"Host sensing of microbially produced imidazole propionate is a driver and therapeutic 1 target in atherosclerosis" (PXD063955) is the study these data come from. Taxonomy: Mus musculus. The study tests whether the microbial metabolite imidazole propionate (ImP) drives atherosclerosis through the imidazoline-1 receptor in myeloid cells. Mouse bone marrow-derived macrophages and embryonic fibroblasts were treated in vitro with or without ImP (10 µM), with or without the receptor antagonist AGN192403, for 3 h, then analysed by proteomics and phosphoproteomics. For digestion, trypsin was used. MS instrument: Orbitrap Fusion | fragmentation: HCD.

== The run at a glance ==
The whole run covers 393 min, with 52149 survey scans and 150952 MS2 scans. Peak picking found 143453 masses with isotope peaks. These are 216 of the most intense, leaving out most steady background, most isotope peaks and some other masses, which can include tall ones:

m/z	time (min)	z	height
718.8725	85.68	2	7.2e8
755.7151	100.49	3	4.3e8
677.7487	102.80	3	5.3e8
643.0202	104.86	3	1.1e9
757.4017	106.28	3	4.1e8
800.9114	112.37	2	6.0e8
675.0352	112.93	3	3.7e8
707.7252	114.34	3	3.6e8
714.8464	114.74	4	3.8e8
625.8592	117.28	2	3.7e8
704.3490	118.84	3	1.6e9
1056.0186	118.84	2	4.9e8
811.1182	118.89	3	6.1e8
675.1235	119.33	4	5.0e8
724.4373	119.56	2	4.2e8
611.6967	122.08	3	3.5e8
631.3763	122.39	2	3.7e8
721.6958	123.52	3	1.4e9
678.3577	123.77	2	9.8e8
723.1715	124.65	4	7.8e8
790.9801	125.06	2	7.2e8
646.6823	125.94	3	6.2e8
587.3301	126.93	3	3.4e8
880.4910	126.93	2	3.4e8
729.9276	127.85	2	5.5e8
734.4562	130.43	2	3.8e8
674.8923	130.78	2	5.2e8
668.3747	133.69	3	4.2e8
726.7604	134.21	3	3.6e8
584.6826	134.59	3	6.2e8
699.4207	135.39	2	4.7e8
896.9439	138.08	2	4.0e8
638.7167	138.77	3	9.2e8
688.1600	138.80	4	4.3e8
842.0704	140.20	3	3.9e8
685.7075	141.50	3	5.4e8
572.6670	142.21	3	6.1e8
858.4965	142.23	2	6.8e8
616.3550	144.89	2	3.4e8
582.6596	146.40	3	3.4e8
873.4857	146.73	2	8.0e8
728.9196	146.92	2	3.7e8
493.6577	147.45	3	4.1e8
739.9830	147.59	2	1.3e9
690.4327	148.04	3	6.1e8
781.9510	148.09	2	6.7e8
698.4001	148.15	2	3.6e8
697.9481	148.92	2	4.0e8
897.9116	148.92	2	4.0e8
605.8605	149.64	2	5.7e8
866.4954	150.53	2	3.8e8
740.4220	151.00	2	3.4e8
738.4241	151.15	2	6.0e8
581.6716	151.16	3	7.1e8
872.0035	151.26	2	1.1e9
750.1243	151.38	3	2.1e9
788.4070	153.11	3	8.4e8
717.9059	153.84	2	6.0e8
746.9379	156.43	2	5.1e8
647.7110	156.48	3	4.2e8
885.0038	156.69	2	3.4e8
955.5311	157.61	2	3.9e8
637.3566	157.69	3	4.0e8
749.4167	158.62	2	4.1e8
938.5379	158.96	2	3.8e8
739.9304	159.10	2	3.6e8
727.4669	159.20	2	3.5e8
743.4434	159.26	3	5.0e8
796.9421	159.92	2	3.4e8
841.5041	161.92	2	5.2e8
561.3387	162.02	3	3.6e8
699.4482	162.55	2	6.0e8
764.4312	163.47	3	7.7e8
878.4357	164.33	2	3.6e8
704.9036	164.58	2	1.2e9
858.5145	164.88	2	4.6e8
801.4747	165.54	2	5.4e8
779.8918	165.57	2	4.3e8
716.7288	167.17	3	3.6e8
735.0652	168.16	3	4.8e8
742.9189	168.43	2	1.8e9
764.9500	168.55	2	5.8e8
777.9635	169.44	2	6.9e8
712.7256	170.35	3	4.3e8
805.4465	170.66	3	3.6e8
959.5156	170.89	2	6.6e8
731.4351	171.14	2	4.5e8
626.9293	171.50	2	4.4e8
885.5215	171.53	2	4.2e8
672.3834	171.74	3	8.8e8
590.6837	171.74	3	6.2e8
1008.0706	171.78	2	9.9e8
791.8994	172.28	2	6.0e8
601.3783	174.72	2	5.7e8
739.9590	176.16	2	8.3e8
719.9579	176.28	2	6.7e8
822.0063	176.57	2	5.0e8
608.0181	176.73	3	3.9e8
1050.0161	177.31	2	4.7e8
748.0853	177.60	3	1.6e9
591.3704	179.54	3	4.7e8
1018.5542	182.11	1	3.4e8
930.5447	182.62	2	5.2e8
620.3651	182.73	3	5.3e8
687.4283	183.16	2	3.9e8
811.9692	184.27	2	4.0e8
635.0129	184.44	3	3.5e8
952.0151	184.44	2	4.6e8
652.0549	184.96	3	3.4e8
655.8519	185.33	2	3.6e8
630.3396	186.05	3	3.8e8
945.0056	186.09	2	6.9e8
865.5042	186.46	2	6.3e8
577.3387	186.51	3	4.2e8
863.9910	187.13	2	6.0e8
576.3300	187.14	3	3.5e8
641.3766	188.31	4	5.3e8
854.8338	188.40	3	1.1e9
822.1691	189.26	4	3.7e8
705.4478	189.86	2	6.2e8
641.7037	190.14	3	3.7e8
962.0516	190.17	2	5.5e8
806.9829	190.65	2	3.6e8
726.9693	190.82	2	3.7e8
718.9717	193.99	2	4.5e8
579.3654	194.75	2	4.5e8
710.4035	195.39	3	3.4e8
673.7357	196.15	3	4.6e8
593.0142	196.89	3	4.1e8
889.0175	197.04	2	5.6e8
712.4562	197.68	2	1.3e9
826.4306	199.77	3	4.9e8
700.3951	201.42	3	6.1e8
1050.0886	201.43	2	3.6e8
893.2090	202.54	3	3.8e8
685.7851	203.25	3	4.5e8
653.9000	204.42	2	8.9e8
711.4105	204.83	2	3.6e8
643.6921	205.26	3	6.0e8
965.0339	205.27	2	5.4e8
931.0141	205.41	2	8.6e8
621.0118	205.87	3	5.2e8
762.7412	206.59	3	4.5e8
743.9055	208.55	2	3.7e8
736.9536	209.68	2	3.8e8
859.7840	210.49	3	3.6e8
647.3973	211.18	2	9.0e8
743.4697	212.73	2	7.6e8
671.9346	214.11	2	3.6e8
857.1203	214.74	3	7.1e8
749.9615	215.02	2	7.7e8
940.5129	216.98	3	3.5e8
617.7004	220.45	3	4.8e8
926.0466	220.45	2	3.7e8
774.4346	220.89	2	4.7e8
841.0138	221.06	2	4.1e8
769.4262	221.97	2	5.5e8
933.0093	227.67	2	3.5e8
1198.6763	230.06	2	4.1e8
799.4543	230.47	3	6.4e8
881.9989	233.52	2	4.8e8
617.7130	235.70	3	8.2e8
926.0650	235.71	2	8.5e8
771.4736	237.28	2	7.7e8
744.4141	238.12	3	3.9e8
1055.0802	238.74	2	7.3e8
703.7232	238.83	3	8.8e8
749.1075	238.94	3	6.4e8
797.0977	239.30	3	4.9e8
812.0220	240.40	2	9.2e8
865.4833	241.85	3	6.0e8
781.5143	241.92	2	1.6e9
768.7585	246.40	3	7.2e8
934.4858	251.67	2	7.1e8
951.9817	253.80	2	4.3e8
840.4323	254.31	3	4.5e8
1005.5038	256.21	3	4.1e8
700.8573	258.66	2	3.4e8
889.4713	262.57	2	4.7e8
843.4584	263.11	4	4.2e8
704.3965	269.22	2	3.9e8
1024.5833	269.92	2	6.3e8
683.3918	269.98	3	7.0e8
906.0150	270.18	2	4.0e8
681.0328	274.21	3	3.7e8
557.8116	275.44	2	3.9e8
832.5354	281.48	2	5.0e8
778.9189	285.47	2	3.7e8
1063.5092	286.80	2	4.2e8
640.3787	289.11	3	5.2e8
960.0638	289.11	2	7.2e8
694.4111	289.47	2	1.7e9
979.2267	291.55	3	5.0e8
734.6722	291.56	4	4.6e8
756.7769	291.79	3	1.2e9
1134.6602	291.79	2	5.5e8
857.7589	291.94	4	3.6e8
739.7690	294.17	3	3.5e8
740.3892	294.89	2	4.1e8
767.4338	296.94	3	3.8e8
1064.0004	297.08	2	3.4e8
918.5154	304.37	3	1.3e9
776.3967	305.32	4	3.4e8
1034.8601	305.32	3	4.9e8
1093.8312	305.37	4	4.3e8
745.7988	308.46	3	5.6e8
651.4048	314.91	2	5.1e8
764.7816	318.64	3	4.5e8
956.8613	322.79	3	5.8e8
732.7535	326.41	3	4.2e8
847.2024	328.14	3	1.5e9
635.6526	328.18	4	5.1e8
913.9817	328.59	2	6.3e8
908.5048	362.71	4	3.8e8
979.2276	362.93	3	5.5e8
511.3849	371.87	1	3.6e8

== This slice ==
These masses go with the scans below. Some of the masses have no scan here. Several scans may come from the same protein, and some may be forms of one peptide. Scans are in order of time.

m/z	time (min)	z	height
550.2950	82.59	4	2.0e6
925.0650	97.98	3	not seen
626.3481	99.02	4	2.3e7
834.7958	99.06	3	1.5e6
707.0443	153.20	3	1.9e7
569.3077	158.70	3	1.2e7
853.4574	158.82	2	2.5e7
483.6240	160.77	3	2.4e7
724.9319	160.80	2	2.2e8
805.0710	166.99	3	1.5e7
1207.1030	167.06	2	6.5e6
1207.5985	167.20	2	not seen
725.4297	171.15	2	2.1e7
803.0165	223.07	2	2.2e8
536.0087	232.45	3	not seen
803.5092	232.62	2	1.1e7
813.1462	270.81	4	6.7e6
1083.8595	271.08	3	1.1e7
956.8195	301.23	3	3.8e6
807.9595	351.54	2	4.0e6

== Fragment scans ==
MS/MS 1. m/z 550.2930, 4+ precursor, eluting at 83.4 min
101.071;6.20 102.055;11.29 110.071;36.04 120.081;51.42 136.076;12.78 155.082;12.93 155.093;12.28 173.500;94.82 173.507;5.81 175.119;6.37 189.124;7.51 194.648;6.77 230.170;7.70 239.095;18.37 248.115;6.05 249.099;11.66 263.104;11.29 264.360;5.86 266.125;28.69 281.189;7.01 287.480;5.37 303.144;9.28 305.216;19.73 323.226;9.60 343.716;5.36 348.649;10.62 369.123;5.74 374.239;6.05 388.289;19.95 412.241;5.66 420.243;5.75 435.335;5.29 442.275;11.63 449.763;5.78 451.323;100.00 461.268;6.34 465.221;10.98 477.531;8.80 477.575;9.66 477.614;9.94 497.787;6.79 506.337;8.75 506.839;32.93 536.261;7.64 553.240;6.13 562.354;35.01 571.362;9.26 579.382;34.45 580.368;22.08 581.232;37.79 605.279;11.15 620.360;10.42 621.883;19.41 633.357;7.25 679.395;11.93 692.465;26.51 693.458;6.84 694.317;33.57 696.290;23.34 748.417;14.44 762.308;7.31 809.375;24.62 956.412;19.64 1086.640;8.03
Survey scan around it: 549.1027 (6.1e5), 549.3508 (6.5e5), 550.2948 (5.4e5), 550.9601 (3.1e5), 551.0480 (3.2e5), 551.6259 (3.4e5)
Explained peaks: 451.323 -> y1 +K(tmtpro) | 580.368 -> y2 +E | 506.839 -> y3++ +K(tmtpro) | 571.362 -> y4++ +E | 621.883 -> y5++ +T | 679.395 -> y6++ +D | 266.125 -> b2 +HQ | 581.232 -> b5 +EGE | 694.317 -> b6 +I | 956.412 -> b8 +FD | 562.354 -> y2-H2O | 248.115 -> b2-H2O | 249.099 -> b2-NH3 | 553.240 -> a5 | 263.104 -> FD internal | 101.071 -> Imm-Q | 102.055 -> Imm-E | 110.071 -> Imm-H | 120.081 -> Imm-F | 305.216 -> whole tag
Possible sequences:
#1 HQEGEIFDTEK(tmtpro)EK(tmtpro) (secure, 99%)
From: Large ribosomal subunit protein eL6 (Rpl6, P47911)

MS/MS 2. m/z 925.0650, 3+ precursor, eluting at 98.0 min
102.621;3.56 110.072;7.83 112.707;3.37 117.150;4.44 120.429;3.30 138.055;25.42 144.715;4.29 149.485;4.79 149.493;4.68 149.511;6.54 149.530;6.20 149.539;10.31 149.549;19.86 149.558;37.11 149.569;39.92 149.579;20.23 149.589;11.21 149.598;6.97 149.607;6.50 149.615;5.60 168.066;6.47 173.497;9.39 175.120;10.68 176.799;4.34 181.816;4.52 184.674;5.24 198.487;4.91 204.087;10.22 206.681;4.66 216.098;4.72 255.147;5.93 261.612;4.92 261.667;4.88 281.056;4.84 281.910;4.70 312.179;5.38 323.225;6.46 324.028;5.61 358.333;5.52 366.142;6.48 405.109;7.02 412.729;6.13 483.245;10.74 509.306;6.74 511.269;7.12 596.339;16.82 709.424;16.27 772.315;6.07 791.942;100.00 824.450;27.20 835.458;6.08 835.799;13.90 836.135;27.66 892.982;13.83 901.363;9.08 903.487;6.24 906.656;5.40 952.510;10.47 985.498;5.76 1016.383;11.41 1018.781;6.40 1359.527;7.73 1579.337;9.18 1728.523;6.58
Explained peaks: 175.120 -> y1 +R | 312.179 -> y2 +H | 483.245 -> y4 +GN | 772.315 -> y6 +C(cam)E | 901.363 -> y7 +E | 1016.383 -> y8 +D | 1359.527 -> y11 +EDV | 509.306 -> b2 +(tmtpro)-GF | 596.339 -> b3 +S | 709.424 -> b4 +L | 824.450 -> b5 +D | 952.510 -> b6 +Q | 216.098 -> SGA internal | 405.109 -> C(cam)ED internal | 110.072 -> Imm-H
Possible sequences:
#1 (tmtpro)-GFSLDQSGASC(cam)EDVDEC(cam)EGNHR (secure, 99%)
From: Fibrillin-1 (Fbn1, Q61554)

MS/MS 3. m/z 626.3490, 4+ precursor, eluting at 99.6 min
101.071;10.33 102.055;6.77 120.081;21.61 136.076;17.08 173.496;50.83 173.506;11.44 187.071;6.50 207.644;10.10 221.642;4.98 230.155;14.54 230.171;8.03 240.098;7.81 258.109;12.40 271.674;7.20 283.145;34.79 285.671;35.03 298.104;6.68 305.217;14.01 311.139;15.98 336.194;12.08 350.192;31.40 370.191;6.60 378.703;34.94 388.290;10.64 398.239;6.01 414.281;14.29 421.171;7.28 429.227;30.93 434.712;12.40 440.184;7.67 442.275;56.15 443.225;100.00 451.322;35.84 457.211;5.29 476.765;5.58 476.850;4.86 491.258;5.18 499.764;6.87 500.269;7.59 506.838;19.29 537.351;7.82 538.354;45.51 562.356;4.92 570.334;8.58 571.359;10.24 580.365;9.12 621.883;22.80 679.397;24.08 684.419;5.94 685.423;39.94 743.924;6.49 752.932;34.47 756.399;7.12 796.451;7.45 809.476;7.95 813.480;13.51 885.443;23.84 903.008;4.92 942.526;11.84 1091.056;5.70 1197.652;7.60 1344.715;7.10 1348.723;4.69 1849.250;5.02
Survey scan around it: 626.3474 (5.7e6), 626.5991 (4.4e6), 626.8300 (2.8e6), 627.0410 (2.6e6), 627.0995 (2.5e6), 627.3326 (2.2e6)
Against scan 1, this peptide measures about 304.22 Da heavier. Shared peaks include scan 1's y1, y2, y3++, y4++, y5++ and y6++. Shifted by that mass: scan 1's b5 to 885.443.
Explained peaks: 451.322 -> y1 +K(tmtpro) | 580.365 -> y2 +E | 506.838 -> y3++ +K(tmtpro) | 571.359 -> y4++ +E | 621.883 -> y5++ +T | 679.397 -> y6++ +D | 752.932 -> y7++ +F | 809.476 -> y8++ +I | 442.275 -> b1 +(tmtpro)-H | 221.642 -> b1++ | 570.334 -> b2 +Q | 285.671 -> b2++ | 350.192 -> b3++ +E | 756.399 -> b4 +G | 378.703 -> b4++ | 885.443 -> b5 +E | 443.225 -> b5++ | 499.764 -> b6++ +I | 562.356 -> y2-H2O | 743.924 -> y7-H2O++ | 370.191 -> b4-NH3++ | 434.712 -> b5-NH3++ | 491.258 -> b6-NH3++ | 414.281 -> a1 | 187.071 -> EG internal | 240.098 -> QE-H2O internal | 258.109 -> QE internal | 101.071 -> Imm-Q | 102.055 -> Imm-E | 120.081 -> Imm-F | 305.217 -> whole tag | 500.269 -> b6++ M+1
Possible sequences:
#1 (tmtpro)-HQEGEIFDTEK(tmtpro)EK(tmtpro) (secure, 99%)
From: Large ribosomal subunit protein eL6 (Rpl6, P47911)

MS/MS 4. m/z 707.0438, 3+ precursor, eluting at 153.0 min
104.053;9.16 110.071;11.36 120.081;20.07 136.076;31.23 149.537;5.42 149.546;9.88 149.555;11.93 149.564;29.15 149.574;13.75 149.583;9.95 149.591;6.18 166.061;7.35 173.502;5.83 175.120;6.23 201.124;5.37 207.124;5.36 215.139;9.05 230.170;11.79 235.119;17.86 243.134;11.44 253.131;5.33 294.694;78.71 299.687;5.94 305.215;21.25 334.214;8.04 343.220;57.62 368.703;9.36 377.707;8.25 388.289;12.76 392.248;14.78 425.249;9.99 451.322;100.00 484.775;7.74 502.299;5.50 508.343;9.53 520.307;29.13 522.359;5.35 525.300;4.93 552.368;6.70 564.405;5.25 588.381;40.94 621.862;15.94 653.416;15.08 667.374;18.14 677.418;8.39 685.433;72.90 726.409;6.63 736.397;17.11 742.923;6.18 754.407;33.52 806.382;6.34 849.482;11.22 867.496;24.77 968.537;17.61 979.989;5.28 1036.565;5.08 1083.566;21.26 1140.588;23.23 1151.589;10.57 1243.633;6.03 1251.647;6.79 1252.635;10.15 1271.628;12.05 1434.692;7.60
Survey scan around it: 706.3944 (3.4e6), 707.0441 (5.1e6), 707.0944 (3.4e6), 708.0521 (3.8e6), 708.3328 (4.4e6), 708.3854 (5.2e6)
Explained peaks: 451.322 -> y1 +K(tmtpro) | 588.381 -> y2 +H | 294.694 -> y2++ | 685.433 -> y3 +P | 343.220 -> y3++ | 1036.565 -> y6 +GMY | 1151.589 -> y7 +N(deam) | 1252.635 -> y8 +T | 392.248 -> b1 +(tmtpro)-S | 520.307 -> b2 +Q | 667.374 -> b3 +F | 754.407 -> b4 +S | 867.496 -> b5 +L | 968.537 -> b6 +T | 1083.566 -> b7 +N(deam) | 1140.588 -> b8 +G | 1271.628 -> b9 +M | 1434.692 -> b10 +Y | 502.299 -> b2-H2O | 736.397 -> b4-H2O | 849.482 -> b5-H2O | 726.409 -> a4 | 1243.633 -> a9 | 201.124 -> SL internal | 207.124 -> PH-CO internal | 215.139 -> LT internal | 235.119 -> PH internal | 104.053 -> Imm-M | 110.071 -> Imm-H | 120.081 -> Imm-F | 136.076 -> Imm-Y | 305.215 -> whole tag
Possible sequences:
#1 (tmtpro)-SQFSLTN(deam)GMYPHK(tmtpro) (secure, 99%)
From: Large ribosomal subunit protein eL6 (Rpl6, P47911)

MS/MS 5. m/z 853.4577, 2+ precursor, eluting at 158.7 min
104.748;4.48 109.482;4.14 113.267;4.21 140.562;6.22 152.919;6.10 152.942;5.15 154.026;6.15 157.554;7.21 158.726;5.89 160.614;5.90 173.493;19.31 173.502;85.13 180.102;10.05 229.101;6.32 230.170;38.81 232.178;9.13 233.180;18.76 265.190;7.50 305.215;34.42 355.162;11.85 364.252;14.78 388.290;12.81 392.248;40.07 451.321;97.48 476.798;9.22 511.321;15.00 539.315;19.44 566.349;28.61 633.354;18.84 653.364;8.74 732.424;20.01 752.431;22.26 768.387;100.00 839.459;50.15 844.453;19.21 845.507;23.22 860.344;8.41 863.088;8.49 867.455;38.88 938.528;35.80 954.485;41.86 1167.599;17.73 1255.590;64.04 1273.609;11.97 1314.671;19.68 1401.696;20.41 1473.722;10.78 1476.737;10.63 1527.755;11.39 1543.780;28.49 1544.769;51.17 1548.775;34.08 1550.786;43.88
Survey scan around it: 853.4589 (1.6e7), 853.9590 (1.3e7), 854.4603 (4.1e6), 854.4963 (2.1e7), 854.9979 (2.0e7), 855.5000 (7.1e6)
Explained peaks: 451.321 -> y1 +K(tmtpro) | 566.349 -> y2 +D | 752.431 -> y3 +W | 839.459 -> y4 +S | 938.528 -> y5 +V | 1167.599 -> y8 +GGD | 1314.671 -> y9 +F | 392.248 -> b1 +(tmtpro)-S | 539.315 -> b2 +F | 653.364 -> b4 +GG | 768.387 -> b5 +D | 867.455 -> b6 +V | 954.485 -> b7 +S | 1255.590 -> b9 +WD | 364.252 -> a1 | 511.321 -> a2 | 844.453 -> p-H2O++ | 305.215 -> whole tag
Possible sequences:
#1 (tmtpro)-SFGGDVSWDK(tmtpro) (secure, 99%)
From: Pescadillo homolog (Pes1, Q9EQ61)

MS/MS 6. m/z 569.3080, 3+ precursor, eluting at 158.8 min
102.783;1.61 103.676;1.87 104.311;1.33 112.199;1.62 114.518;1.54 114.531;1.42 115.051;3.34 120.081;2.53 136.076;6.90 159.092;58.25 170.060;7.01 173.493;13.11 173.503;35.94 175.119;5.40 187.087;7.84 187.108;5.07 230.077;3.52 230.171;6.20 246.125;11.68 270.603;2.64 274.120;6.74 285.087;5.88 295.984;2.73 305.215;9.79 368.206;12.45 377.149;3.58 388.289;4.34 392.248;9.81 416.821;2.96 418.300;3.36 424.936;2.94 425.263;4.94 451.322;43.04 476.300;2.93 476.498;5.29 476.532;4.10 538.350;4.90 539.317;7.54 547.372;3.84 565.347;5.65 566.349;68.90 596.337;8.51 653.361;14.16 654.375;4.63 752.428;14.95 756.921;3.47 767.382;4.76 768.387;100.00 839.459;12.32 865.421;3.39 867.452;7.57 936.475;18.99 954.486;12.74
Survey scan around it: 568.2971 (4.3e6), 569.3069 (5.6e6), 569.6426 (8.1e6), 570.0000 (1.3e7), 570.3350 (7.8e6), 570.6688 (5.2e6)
The same neutral mass as scan 5, at another charge and at about the same time. Shared peaks include scan 5's b4, b5, b6, b7, y1, y2, y3 and y4.
Explained peaks: 451.322 -> y1 +K(tmtpro) | 566.349 -> y2 +D | 752.428 -> y3 +W | 839.459 -> y4 +S | 392.248 -> b1 +(tmtpro)-S | 539.317 -> b2 +F | 596.337 -> b3 +G | 653.361 -> b4 +G | 768.387 -> b5 +D | 867.452 -> b6 +V | 954.486 -> b7 +S | 368.206 -> y3-NH3++ | 936.475 -> b7-H2O | 115.051 -> GG internal | 187.108 -> VS internal | 230.077 -> GGD internal | 246.125 -> SW-CO internal | 274.120 -> SW internal | 377.149 -> FGGD internal | 120.081 -> Imm-F | 159.092 -> Imm-W | 305.215 -> whole tag
Possible sequences:
#1 (tmtpro)-SFGGDVSWDK(tmtpro) (secure, 99%)
From: Pescadillo homolog (Pes1, Q9EQ61)

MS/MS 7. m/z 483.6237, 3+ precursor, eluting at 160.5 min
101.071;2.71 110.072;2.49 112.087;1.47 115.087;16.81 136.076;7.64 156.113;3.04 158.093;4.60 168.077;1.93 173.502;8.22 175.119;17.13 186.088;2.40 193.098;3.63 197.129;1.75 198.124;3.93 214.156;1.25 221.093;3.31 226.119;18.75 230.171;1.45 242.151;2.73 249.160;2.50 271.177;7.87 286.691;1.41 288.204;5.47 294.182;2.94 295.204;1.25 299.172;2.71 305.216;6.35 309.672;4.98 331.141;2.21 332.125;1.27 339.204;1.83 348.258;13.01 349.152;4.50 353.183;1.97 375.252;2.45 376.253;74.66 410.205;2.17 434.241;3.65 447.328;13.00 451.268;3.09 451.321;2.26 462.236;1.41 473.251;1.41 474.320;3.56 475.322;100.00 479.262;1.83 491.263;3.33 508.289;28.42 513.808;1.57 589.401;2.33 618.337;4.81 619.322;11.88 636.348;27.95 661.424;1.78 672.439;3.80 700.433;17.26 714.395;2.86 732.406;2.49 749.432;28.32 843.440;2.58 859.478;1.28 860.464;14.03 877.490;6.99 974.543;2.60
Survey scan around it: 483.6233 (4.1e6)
Explained peaks: 175.119 -> y1 +R | 288.204 -> y2 +L | 451.268 -> y3 +Y | 508.289 -> y4 +G | 636.348 -> y5 +Q | 749.432 -> y6 +L | 877.490 -> y7 +Q | 974.543 -> y8 +P | 376.253 -> b1 +(tmtpro)-A | 475.322 -> b2 +V | 700.433 -> b4 +PQ | 158.093 -> y1-NH3 | 271.177 -> y2-NH3 | 434.241 -> y3-NH3 | 491.263 -> y4-NH3 | 619.322 -> y5-NH3 | 732.406 -> y6-NH3 | 860.464 -> y7-NH3 | 479.262 -> y8-NH3++ | 348.258 -> a1 | 447.328 -> a2 | 672.439 -> a4 | 186.088 -> QG internal | 193.098 -> GY-CO internal | 197.129 -> VP internal | 198.124 -> PQ-CO internal | 214.156 -> QL-CO internal | 221.093 -> GY internal | 226.119 -> PQ internal | 242.151 -> QL internal | 299.172 -> LQG internal | 339.204 -> PQL internal | 349.152 -> QGY internal | 462.236 -> LQGY internal | 101.071 -> Imm-Q | 112.087 -> Imm-R-NH3 | 136.076 -> Imm-Y | 305.216 -> whole tag
Possible sequences:
#1 (tmtpro)-AVPQLQGYLR (secure, 99%)
From: Large ribosomal subunit protein eL6 (Rpl6, P47911)

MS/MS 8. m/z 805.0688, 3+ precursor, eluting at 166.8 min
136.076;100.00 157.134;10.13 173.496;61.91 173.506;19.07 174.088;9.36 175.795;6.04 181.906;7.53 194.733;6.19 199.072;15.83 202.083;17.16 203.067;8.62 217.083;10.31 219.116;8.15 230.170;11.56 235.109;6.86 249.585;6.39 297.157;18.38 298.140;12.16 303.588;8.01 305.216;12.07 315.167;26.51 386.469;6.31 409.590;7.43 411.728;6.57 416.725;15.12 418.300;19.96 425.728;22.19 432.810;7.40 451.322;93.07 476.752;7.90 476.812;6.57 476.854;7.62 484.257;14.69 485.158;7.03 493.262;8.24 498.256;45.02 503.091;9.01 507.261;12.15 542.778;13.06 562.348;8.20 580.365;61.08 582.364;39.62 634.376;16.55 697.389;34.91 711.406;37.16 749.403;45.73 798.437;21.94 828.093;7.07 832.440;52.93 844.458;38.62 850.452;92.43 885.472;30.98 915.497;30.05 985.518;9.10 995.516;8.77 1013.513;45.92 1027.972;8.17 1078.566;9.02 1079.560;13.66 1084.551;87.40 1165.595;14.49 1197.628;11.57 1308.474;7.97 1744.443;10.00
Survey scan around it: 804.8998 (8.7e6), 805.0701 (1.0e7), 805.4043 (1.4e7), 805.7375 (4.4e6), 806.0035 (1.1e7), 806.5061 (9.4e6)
Explained peaks: 451.322 -> y1 +K(tmtpro) | 580.365 -> y2 +E | 711.406 -> y3 +M | 798.437 -> y4 +S | 885.472 -> y5 +S | 418.300 -> b1 +(tmtpro)-I | 634.376 -> b3 +SE | 749.403 -> b4 +D | 850.452 -> b5 +T | 1013.513 -> b6 +Y | 1084.551 -> b7 +A | 1197.628 -> b8 +L | 832.440 -> b5-H2O | 985.518 -> a6 | 199.072 -> SE-H2O internal | 203.067 -> DS internal | 217.083 -> SE internal | 235.109 -> YA internal | 136.076 -> Imm-Y | 305.216 -> whole tag
Possible sequences:
#1 (tmtpro)-ISEDTYALDSESSMEK(tmtpro) (secure, 99%)
From: Pescadillo homolog (Pes1, Q9EQ61)

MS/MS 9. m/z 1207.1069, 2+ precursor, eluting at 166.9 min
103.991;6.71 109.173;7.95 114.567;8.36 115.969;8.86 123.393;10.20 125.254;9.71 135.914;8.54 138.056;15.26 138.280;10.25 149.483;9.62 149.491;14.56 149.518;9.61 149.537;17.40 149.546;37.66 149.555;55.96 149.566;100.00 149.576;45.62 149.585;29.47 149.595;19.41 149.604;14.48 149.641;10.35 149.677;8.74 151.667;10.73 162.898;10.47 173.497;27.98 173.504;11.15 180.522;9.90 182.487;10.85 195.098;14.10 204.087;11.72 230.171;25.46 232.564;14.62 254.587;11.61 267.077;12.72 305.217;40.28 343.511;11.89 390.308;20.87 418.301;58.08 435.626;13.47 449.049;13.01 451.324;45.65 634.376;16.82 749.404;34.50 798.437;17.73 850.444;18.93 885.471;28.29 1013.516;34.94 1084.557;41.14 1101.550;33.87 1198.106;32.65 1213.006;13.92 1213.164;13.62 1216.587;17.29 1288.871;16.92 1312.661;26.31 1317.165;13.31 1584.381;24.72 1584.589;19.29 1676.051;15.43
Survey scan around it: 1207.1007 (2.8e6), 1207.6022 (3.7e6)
Same neutral mass as scan 8, in a different charge state and at about the same time. The peaks in common include that scan's b3, b4, b5, b6, b7, y1, y4 and y5.
Explained peaks: 451.324 -> y1 +K(tmtpro) | 798.437 -> y4 +SME | 885.471 -> y5 +S | 1101.550 -> y7 +SE | 1216.587 -> y8 +D | 418.301 -> b1 +(tmtpro)-I | 634.376 -> b3 +SE | 749.404 -> b4 +D | 850.444 -> b5 +T | 1013.516 -> b6 +Y | 1084.557 -> b7 +A | 1312.661 -> b9 +LD | 390.308 -> a1 | 1198.106 -> p-H2O++ | 305.217 -> whole tag
Possible sequences:
#1 (tmtpro)-ISEDTYALDSESSMEK(tmtpro) (secure, 99%)
From: Pescadillo homolog (Pes1, Q9EQ61)

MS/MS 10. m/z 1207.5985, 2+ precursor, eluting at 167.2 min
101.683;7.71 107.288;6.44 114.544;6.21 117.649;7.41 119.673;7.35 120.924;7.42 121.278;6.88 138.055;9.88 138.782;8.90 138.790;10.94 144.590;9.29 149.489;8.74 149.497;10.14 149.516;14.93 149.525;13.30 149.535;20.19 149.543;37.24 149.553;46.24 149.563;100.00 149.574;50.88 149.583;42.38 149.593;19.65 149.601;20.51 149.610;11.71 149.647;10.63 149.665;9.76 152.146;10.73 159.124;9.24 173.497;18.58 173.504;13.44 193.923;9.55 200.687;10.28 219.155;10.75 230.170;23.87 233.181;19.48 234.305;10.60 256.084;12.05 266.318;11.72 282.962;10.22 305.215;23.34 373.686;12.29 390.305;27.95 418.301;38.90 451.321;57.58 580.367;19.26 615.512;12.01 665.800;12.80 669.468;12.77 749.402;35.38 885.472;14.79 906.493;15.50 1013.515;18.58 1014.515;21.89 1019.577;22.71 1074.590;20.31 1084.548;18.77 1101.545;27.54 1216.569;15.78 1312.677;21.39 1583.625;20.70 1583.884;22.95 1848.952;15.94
Explained peaks: 451.321 -> y1 +K(tmtpro) | 580.367 -> y2 +E | 885.472 -> y5 +SSM | 1014.515 -> y6 +E | 1101.545 -> y7 +S | 1216.569 -> y8 +D | 418.301 -> b1 +(tmtpro)-I | 749.402 -> b4 +SED | 1013.515 -> b6 +TY | 1084.548 -> b7 +A | 1312.677 -> b9 +LD | 390.305 -> a1 | 305.215 -> whole tag
Possible sequences:
#1 (tmtpro)-ISEDTYALDSESSMEK(tmtpro) isolated at M+1 (secure, 99%)
From: Pescadillo homolog (Pes1, Q9EQ61)

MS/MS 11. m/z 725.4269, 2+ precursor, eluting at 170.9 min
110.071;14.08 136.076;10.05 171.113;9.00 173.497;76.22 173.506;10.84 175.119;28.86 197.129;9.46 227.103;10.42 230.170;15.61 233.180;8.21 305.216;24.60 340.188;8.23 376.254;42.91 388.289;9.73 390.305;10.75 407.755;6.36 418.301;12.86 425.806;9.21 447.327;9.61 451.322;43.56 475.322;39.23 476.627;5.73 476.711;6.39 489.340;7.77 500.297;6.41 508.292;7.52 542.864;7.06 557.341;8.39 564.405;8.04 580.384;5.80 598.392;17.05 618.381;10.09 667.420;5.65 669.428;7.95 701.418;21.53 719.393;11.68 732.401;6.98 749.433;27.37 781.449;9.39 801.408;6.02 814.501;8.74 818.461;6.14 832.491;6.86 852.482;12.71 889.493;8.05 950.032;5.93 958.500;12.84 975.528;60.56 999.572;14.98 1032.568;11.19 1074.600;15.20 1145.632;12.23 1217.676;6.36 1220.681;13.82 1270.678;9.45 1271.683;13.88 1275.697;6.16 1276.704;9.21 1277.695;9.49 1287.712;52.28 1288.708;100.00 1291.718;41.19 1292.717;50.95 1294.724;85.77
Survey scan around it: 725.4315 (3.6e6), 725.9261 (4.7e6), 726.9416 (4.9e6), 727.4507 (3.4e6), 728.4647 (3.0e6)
Compared with scan 7, this peptide measures about 0.99 Da heavier. Recurring here: that scan's b1, b2, y1, y4 and y6. Shifted by that mass: that scan's b4 to 701.418, y8 to 975.528.
Explained peaks: 175.119 -> y1 +R | 508.292 -> y4 +GYL | 749.433 -> y6 +LQ | 975.528 -> y8 +PQ(deam) | 1074.600 -> y9 +V | 376.254 -> b1 +(tmtpro)-A | 475.322 -> b2 +V | 701.418 -> b4 +PQ(deam) | 814.501 -> b5 +L | 999.572 -> b7 +QG | 732.401 -> y6-NH3 | 958.500 -> y8-NH3 | 1145.632 -> b8-NH3 | 447.327 -> a2 | 340.188 -> PQ(deam)L internal | 136.076 -> Imm-Y | 305.216 -> whole tag
Possible sequences:
#1 (tmtpro)-AVPQ(deam)LQGYLR (probable, 95%)
From: Large ribosomal subunit protein eL6 (Rpl6, P47911)

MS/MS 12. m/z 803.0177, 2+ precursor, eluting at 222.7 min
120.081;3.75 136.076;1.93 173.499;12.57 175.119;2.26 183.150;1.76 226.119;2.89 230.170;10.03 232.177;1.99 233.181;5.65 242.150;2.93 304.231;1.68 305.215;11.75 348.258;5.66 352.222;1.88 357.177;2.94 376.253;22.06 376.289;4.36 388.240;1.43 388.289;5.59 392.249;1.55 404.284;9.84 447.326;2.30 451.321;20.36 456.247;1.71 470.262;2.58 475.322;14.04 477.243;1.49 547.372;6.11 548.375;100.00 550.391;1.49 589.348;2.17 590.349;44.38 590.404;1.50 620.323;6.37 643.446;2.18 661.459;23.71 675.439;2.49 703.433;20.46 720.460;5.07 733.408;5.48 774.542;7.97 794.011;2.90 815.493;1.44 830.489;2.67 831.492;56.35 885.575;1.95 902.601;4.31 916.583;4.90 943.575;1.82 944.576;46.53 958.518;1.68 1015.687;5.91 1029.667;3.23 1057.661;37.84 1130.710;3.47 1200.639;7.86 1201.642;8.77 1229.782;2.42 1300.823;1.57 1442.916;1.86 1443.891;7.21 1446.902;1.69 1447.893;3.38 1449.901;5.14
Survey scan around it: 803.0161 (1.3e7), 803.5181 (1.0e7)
Explained peaks: 451.321 -> y1 +K(tmtpro) | 548.375 -> y2 +P | 661.459 -> y3 +L | 774.542 -> y4 +I | 902.601 -> y5 +Q | 1015.687 -> y6 +L | 1130.710 -> y7 +D | 1229.782 -> y8 +V | 376.253 -> b1 +(tmtpro)-A | 475.322 -> b2 +V | 590.349 -> b3 +D | 703.433 -> b4 +L | 831.492 -> b5 +Q | 944.576 -> b6 +I | 1057.661 -> b7 +L | 643.446 -> y3-H2O | 885.575 -> y5-NH3 | 348.258 -> a1 | 447.326 -> a2 | 675.439 -> a4 | 916.583 -> a6 | 1029.667 -> a7 | 794.011 -> p-H2O++ | 242.150 -> LQ internal | 357.177 -> DLQ internal | 456.247 -> VDLQ internal | 470.262 -> DLQI internal | 305.215 -> whole tag
Possible sequences:
#1 (tmtpro)-AVDLQILPK(tmtpro) (secure, 99%)
From: Large ribosomal subunit protein eL6 (Rpl6, P47911)

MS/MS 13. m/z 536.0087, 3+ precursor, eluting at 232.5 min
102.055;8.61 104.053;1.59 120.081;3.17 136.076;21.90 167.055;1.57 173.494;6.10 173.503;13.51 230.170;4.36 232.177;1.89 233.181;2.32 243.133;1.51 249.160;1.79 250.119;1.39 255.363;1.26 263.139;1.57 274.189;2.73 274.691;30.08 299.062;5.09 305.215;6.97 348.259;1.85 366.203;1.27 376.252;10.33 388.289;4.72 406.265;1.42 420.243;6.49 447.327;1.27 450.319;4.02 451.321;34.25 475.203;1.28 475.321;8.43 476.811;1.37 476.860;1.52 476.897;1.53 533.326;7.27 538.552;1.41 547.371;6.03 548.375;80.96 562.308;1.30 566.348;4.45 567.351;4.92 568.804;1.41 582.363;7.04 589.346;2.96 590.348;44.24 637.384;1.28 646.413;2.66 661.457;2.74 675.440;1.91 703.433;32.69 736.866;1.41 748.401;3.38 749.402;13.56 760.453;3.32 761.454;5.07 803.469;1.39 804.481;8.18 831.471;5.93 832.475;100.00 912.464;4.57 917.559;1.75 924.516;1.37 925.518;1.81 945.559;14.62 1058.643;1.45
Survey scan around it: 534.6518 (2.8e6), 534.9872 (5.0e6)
Relative to scan 12, this peptide measures about 0.98 Da heavier. The peaks in common include that scan's b1, b2, b3, b4, y1, y2 and y3. Moved by the same mass: scan 12's b5 to 832.475, b6 to 945.559, b7 to 1058.643.
Explained peaks: 451.321 -> y1 +K(tmtpro) | 548.375 -> y2 +P | 274.691 -> y2++ | 661.457 -> y3 +L | 566.348 -> y7++ | 376.252 -> b1 +(tmtpro)-A | 475.321 -> b2 +V | 590.348 -> b3 +D | 703.433 -> b4 +L | 832.475 -> b5 +Q(deam) | 945.559 -> b6 +I | 1058.643 -> b7 +L | 348.259 -> a1 | 447.327 -> a2 | 675.440 -> a4 | 804.481 -> a5 | 917.559 -> a6 | 243.133 -> LQ(deam) internal | 305.215 -> whole tag
Possible sequences:
#1 (tmtpro)-AVDLQ(deam)ILPK(tmtpro) (secure, 99%)
From: Large ribosomal subunit protein eL6 (Rpl6, P47911)

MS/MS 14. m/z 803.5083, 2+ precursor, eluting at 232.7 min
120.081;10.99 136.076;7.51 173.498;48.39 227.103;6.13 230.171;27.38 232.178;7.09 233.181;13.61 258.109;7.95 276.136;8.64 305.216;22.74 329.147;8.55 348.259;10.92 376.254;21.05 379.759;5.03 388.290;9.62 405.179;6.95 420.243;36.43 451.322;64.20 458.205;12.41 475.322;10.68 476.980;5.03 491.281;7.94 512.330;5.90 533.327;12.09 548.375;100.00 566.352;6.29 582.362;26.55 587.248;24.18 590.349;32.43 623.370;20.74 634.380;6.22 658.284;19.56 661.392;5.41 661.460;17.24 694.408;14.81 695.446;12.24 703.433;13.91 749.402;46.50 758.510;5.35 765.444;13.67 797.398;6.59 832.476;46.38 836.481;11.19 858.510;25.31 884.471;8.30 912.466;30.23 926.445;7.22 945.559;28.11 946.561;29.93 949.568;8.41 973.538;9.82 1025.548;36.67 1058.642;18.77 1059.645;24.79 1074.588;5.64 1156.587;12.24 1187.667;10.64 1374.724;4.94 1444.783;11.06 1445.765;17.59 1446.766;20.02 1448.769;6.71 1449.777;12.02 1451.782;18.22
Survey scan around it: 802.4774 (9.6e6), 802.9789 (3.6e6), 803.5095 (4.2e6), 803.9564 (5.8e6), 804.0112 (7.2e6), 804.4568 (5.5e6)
The same neutral mass as scan 13, in a different charge state and at about the same time. Shared peaks include that scan's b4, b5, b6, b7, y1, y2, y3 and y7++.
Explained peaks: 451.322 -> y1 +K(tmtpro) | 548.375 -> y2 +P | 661.460 -> y3 +L | 566.352 -> y7++ | 376.254 -> b1 +(tmtpro)-A | 475.322 -> b2 +V | 590.349 -> b3 +D | 703.433 -> b4 +L | 832.476 -> b5 +Q(deam) | 945.559 -> b6 +I | 1058.642 -> b7 +L | 348.259 -> a1 | 305.216 -> whole tag | 946.561 -> b6 M+1 | 1059.645 -> b7 M+1
Possible sequences:
#1 (tmtpro)-AVDLQ(deam)ILPK(tmtpro) (secure, 99%)
From: Large ribosomal subunit protein eL6 (Rpl6, P47911)

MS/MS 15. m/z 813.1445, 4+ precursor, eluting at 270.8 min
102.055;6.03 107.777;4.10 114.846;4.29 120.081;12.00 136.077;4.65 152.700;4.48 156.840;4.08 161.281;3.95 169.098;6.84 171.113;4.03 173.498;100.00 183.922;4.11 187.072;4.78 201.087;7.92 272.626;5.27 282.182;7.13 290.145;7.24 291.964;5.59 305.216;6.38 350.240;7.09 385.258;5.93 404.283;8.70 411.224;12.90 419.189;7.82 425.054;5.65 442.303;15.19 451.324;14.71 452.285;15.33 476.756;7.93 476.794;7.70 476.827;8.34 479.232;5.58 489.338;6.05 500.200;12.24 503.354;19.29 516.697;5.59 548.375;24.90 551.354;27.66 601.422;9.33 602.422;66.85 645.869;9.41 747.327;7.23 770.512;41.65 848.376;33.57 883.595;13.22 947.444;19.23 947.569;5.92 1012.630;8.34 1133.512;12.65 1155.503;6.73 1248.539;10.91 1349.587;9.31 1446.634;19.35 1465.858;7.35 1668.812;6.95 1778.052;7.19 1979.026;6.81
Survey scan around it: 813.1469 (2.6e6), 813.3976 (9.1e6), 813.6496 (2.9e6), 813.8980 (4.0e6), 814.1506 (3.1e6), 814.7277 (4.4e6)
Explained peaks: 290.145 -> y2 +DR | 419.189 -> y3 +E | 747.327 -> y6 +AQE | 848.376 -> y7 +T | 947.444 -> y8 +V | 1133.512 -> y10 +GE | 1248.539 -> y11 +D | 1349.587 -> y12 +T | 1446.634 -> y13 +P | 404.283 -> b1 +(tmtpro)-V | 503.354 -> b2 +V | 602.422 -> b3 +V | 770.512 -> b5 +PA | 883.595 -> b6 +I | 1012.630 -> b7 +E | 169.098 -> PA internal | 187.072 -> AD internal | 201.087 -> EA internal | 282.182 -> PAI internal | 411.224 -> PAIE internal | 500.200 -> PTDGE internal | 102.055 -> Imm-E | 120.081 -> Imm-F | 305.216 -> whole tag
Possible sequences:
#1 (tmtpro)-VVVPAIEEAEADEFPTDGEVTAQEEDR (secure, 99%)
From: Pescadillo homolog (Pes1, Q9EQ61)

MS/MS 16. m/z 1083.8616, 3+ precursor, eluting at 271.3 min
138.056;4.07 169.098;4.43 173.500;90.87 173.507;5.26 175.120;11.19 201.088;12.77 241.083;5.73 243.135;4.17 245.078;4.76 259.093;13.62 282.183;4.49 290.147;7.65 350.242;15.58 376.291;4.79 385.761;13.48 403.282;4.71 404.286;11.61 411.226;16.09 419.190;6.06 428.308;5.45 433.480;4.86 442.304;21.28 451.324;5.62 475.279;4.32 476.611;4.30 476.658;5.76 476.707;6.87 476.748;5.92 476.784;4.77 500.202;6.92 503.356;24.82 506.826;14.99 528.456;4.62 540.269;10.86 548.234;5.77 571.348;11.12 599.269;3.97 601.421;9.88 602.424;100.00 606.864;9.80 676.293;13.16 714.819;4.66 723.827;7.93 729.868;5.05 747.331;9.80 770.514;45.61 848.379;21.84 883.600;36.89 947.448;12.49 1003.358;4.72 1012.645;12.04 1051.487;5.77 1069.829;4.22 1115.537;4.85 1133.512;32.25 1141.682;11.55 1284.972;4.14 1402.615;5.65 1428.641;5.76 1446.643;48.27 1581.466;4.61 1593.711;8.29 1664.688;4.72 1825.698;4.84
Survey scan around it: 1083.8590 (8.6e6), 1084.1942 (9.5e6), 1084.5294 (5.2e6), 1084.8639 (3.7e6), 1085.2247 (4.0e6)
The same neutral mass as scan 15, at another charge and at about the same time. Shared peaks include scan 15's b7, y2, y3, y6, y7, y8, y10 and y13.
Explained peaks: 175.120 -> y1 +R | 290.147 -> y2 +D | 419.190 -> y3 +E | 548.234 -> y4 +E | 676.293 -> y5 +Q | 747.331 -> y6 +A | 848.379 -> y7 +T | 947.448 -> y8 +V | 1133.512 -> y10 +GE | 1446.643 -> y13 +PTD | 723.827 -> y13++ | 1593.711 -> y14 +F | 404.286 -> b1 +(tmtpro)-V | 503.356 -> b2 +V | 602.424 -> b3 +V | 770.514 -> b5 +PA | 883.600 -> b6 +I | 1012.645 -> b7 +E | 1141.682 -> b8 +E | 1428.641 -> y13-H2O | 714.819 -> y13-H2O++ | 376.291 -> a1 | 169.098 -> PA internal | 201.088 -> EA internal | 241.083 -> EE-H2O internal | 243.135 -> IE internal | 245.078 -> DE internal | 259.093 -> EE internal | 282.183 -> PAI internal | 411.226 -> PAIE internal | 500.202 -> PTDGE internal | 540.269 -> PAIEE internal | 599.269 -> PTDGEV internal
Possible sequences:
#1 (tmtpro)-VVVPAIEEAEADEFPTDGEVTAQEEDR (secure, 99%)
From: Pescadillo homolog (Pes1, Q9EQ61)

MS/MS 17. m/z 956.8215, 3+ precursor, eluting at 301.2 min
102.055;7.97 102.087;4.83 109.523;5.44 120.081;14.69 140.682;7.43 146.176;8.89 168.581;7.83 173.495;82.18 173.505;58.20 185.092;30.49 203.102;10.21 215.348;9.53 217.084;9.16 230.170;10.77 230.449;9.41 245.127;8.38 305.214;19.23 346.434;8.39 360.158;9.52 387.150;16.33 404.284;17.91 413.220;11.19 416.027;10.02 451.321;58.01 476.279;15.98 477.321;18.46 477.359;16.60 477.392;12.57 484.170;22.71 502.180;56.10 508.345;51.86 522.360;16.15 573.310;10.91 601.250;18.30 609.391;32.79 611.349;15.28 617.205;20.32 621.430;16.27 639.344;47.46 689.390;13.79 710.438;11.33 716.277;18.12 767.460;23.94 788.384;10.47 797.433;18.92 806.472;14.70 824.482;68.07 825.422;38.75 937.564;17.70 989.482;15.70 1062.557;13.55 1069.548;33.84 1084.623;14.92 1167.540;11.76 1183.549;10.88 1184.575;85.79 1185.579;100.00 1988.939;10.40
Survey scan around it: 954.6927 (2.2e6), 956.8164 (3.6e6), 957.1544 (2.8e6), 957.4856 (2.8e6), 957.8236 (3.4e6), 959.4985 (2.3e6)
Explained peaks: 451.321 -> y1 +K(tmtpro) | 508.345 -> y2 +G | 609.391 -> y3 +T | 710.438 -> y4 +T | 767.460 -> y5 +G | 824.482 -> y6 +G | 937.564 -> y7 +I | 476.279 -> b2 +(tmtpro)-GN | 639.344 -> b3 +Y | 825.422 -> b4 +W | 1069.548 -> b6 +ML | 1184.575 -> b7 +D | 806.472 -> y6-H2O | 1167.540 -> b7-NH3 | 611.349 -> a3 | 797.433 -> a4 | 185.092 -> PS internal | 203.102 -> TT internal | 360.158 -> MLD internal | 387.150 -> DPSS internal | 502.180 -> PSSDD internal | 601.250 -> PSSDDV internal | 120.081 -> Imm-F | 305.214 -> whole tag | 1185.579 -> b7 M+1
Possible sequences:
#1 (tmtpro)-GNYWMLDPSSDDVFIGGTTGK(tmtpro) (secure, 99%)
From: Forkhead box protein G1 (Foxg1, Q60987)

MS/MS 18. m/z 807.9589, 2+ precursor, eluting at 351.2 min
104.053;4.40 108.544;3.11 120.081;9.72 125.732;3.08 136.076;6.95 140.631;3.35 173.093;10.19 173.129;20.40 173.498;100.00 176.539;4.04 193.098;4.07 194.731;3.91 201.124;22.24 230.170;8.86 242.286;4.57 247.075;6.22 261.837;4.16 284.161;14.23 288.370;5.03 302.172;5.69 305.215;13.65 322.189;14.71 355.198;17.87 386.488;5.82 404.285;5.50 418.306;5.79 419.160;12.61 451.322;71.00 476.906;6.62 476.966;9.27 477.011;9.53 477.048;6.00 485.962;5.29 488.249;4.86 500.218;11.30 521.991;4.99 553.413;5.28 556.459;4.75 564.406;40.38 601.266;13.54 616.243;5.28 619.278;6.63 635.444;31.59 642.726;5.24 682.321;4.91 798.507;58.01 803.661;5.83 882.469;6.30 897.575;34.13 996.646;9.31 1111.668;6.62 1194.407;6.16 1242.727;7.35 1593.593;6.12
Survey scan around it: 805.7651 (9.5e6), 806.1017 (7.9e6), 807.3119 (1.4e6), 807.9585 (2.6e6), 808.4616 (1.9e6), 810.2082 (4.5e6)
Explained peaks: none made
Possible sequences: no confident match

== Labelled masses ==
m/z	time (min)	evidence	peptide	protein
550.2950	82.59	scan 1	HQEGEIFDTEK(tmtpro)EK(tmtpro)	Rpl6
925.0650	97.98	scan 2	(tmtpro)-GFSLDQSGASC(cam)EDVDEC(cam)EGNHR	Fbn1
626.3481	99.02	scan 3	(tmtpro)-HQEGEIFDTEK(tmtpro)EK(tmtpro)	Rpl6
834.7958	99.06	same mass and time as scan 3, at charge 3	(tmtpro)-HQEGEIFDTEK(tmtpro)EK(tmtpro)	Rpl6
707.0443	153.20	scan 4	(tmtpro)-SQFSLTN(deam)GMYPHK(tmtpro)	Rpl6
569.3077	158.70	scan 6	(tmtpro)-SFGGDVSWDK(tmtpro)	Pes1
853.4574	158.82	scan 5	(tmtpro)-SFGGDVSWDK(tmtpro)	Pes1
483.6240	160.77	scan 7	(tmtpro)-AVPQLQGYLR	Rpl6
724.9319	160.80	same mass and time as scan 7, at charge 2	(tmtpro)-AVPQLQGYLR	Rpl6
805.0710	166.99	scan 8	(tmtpro)-ISEDTYALDSESSMEK(tmtpro)	Pes1
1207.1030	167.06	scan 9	(tmtpro)-ISEDTYALDSESSMEK(tmtpro)	Pes1
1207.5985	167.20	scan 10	(tmtpro)-ISEDTYALDSESSMEK(tmtpro) isolated at M+1	Pes1
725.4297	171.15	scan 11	(tmtpro)-AVPQ(deam)LQGYLR	Rpl6
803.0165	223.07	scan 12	(tmtpro)-AVDLQILPK(tmtpro)	Rpl6
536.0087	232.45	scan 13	(tmtpro)-AVDLQ(deam)ILPK(tmtpro)	Rpl6
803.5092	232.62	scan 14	(tmtpro)-AVDLQ(deam)ILPK(tmtpro)	Rpl6
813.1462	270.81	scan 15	(tmtpro)-VVVPAIEEAEADEFPTDGEVTAQEEDR	Pes1
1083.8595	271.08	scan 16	(tmtpro)-VVVPAIEEAEADEFPTDGEVTAQEEDR	Pes1
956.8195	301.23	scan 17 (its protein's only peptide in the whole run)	(tmtpro)-GNYWMLDPSSDDVFIGGTTGK(tmtpro)	Foxg1 (rests on one peptide)
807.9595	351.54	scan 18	no label	-

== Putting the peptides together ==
- Scans 1, 3, 4, 7, 11, 12, 13 and 14: 4 peptides of Large ribosomal subunit protein eL6 (Rpl6, P47911). These scans cover residues 235-247, 260-268 and 271-293 of its 296 residues.
- Scans 5, 6, 8, 9, 10, 15 and 16: 3 peptides of Pescadillo homolog (Pes1, Q9EQ61). These scans cover residues 260-275, 286-312 and 348-357 of its 584 residues.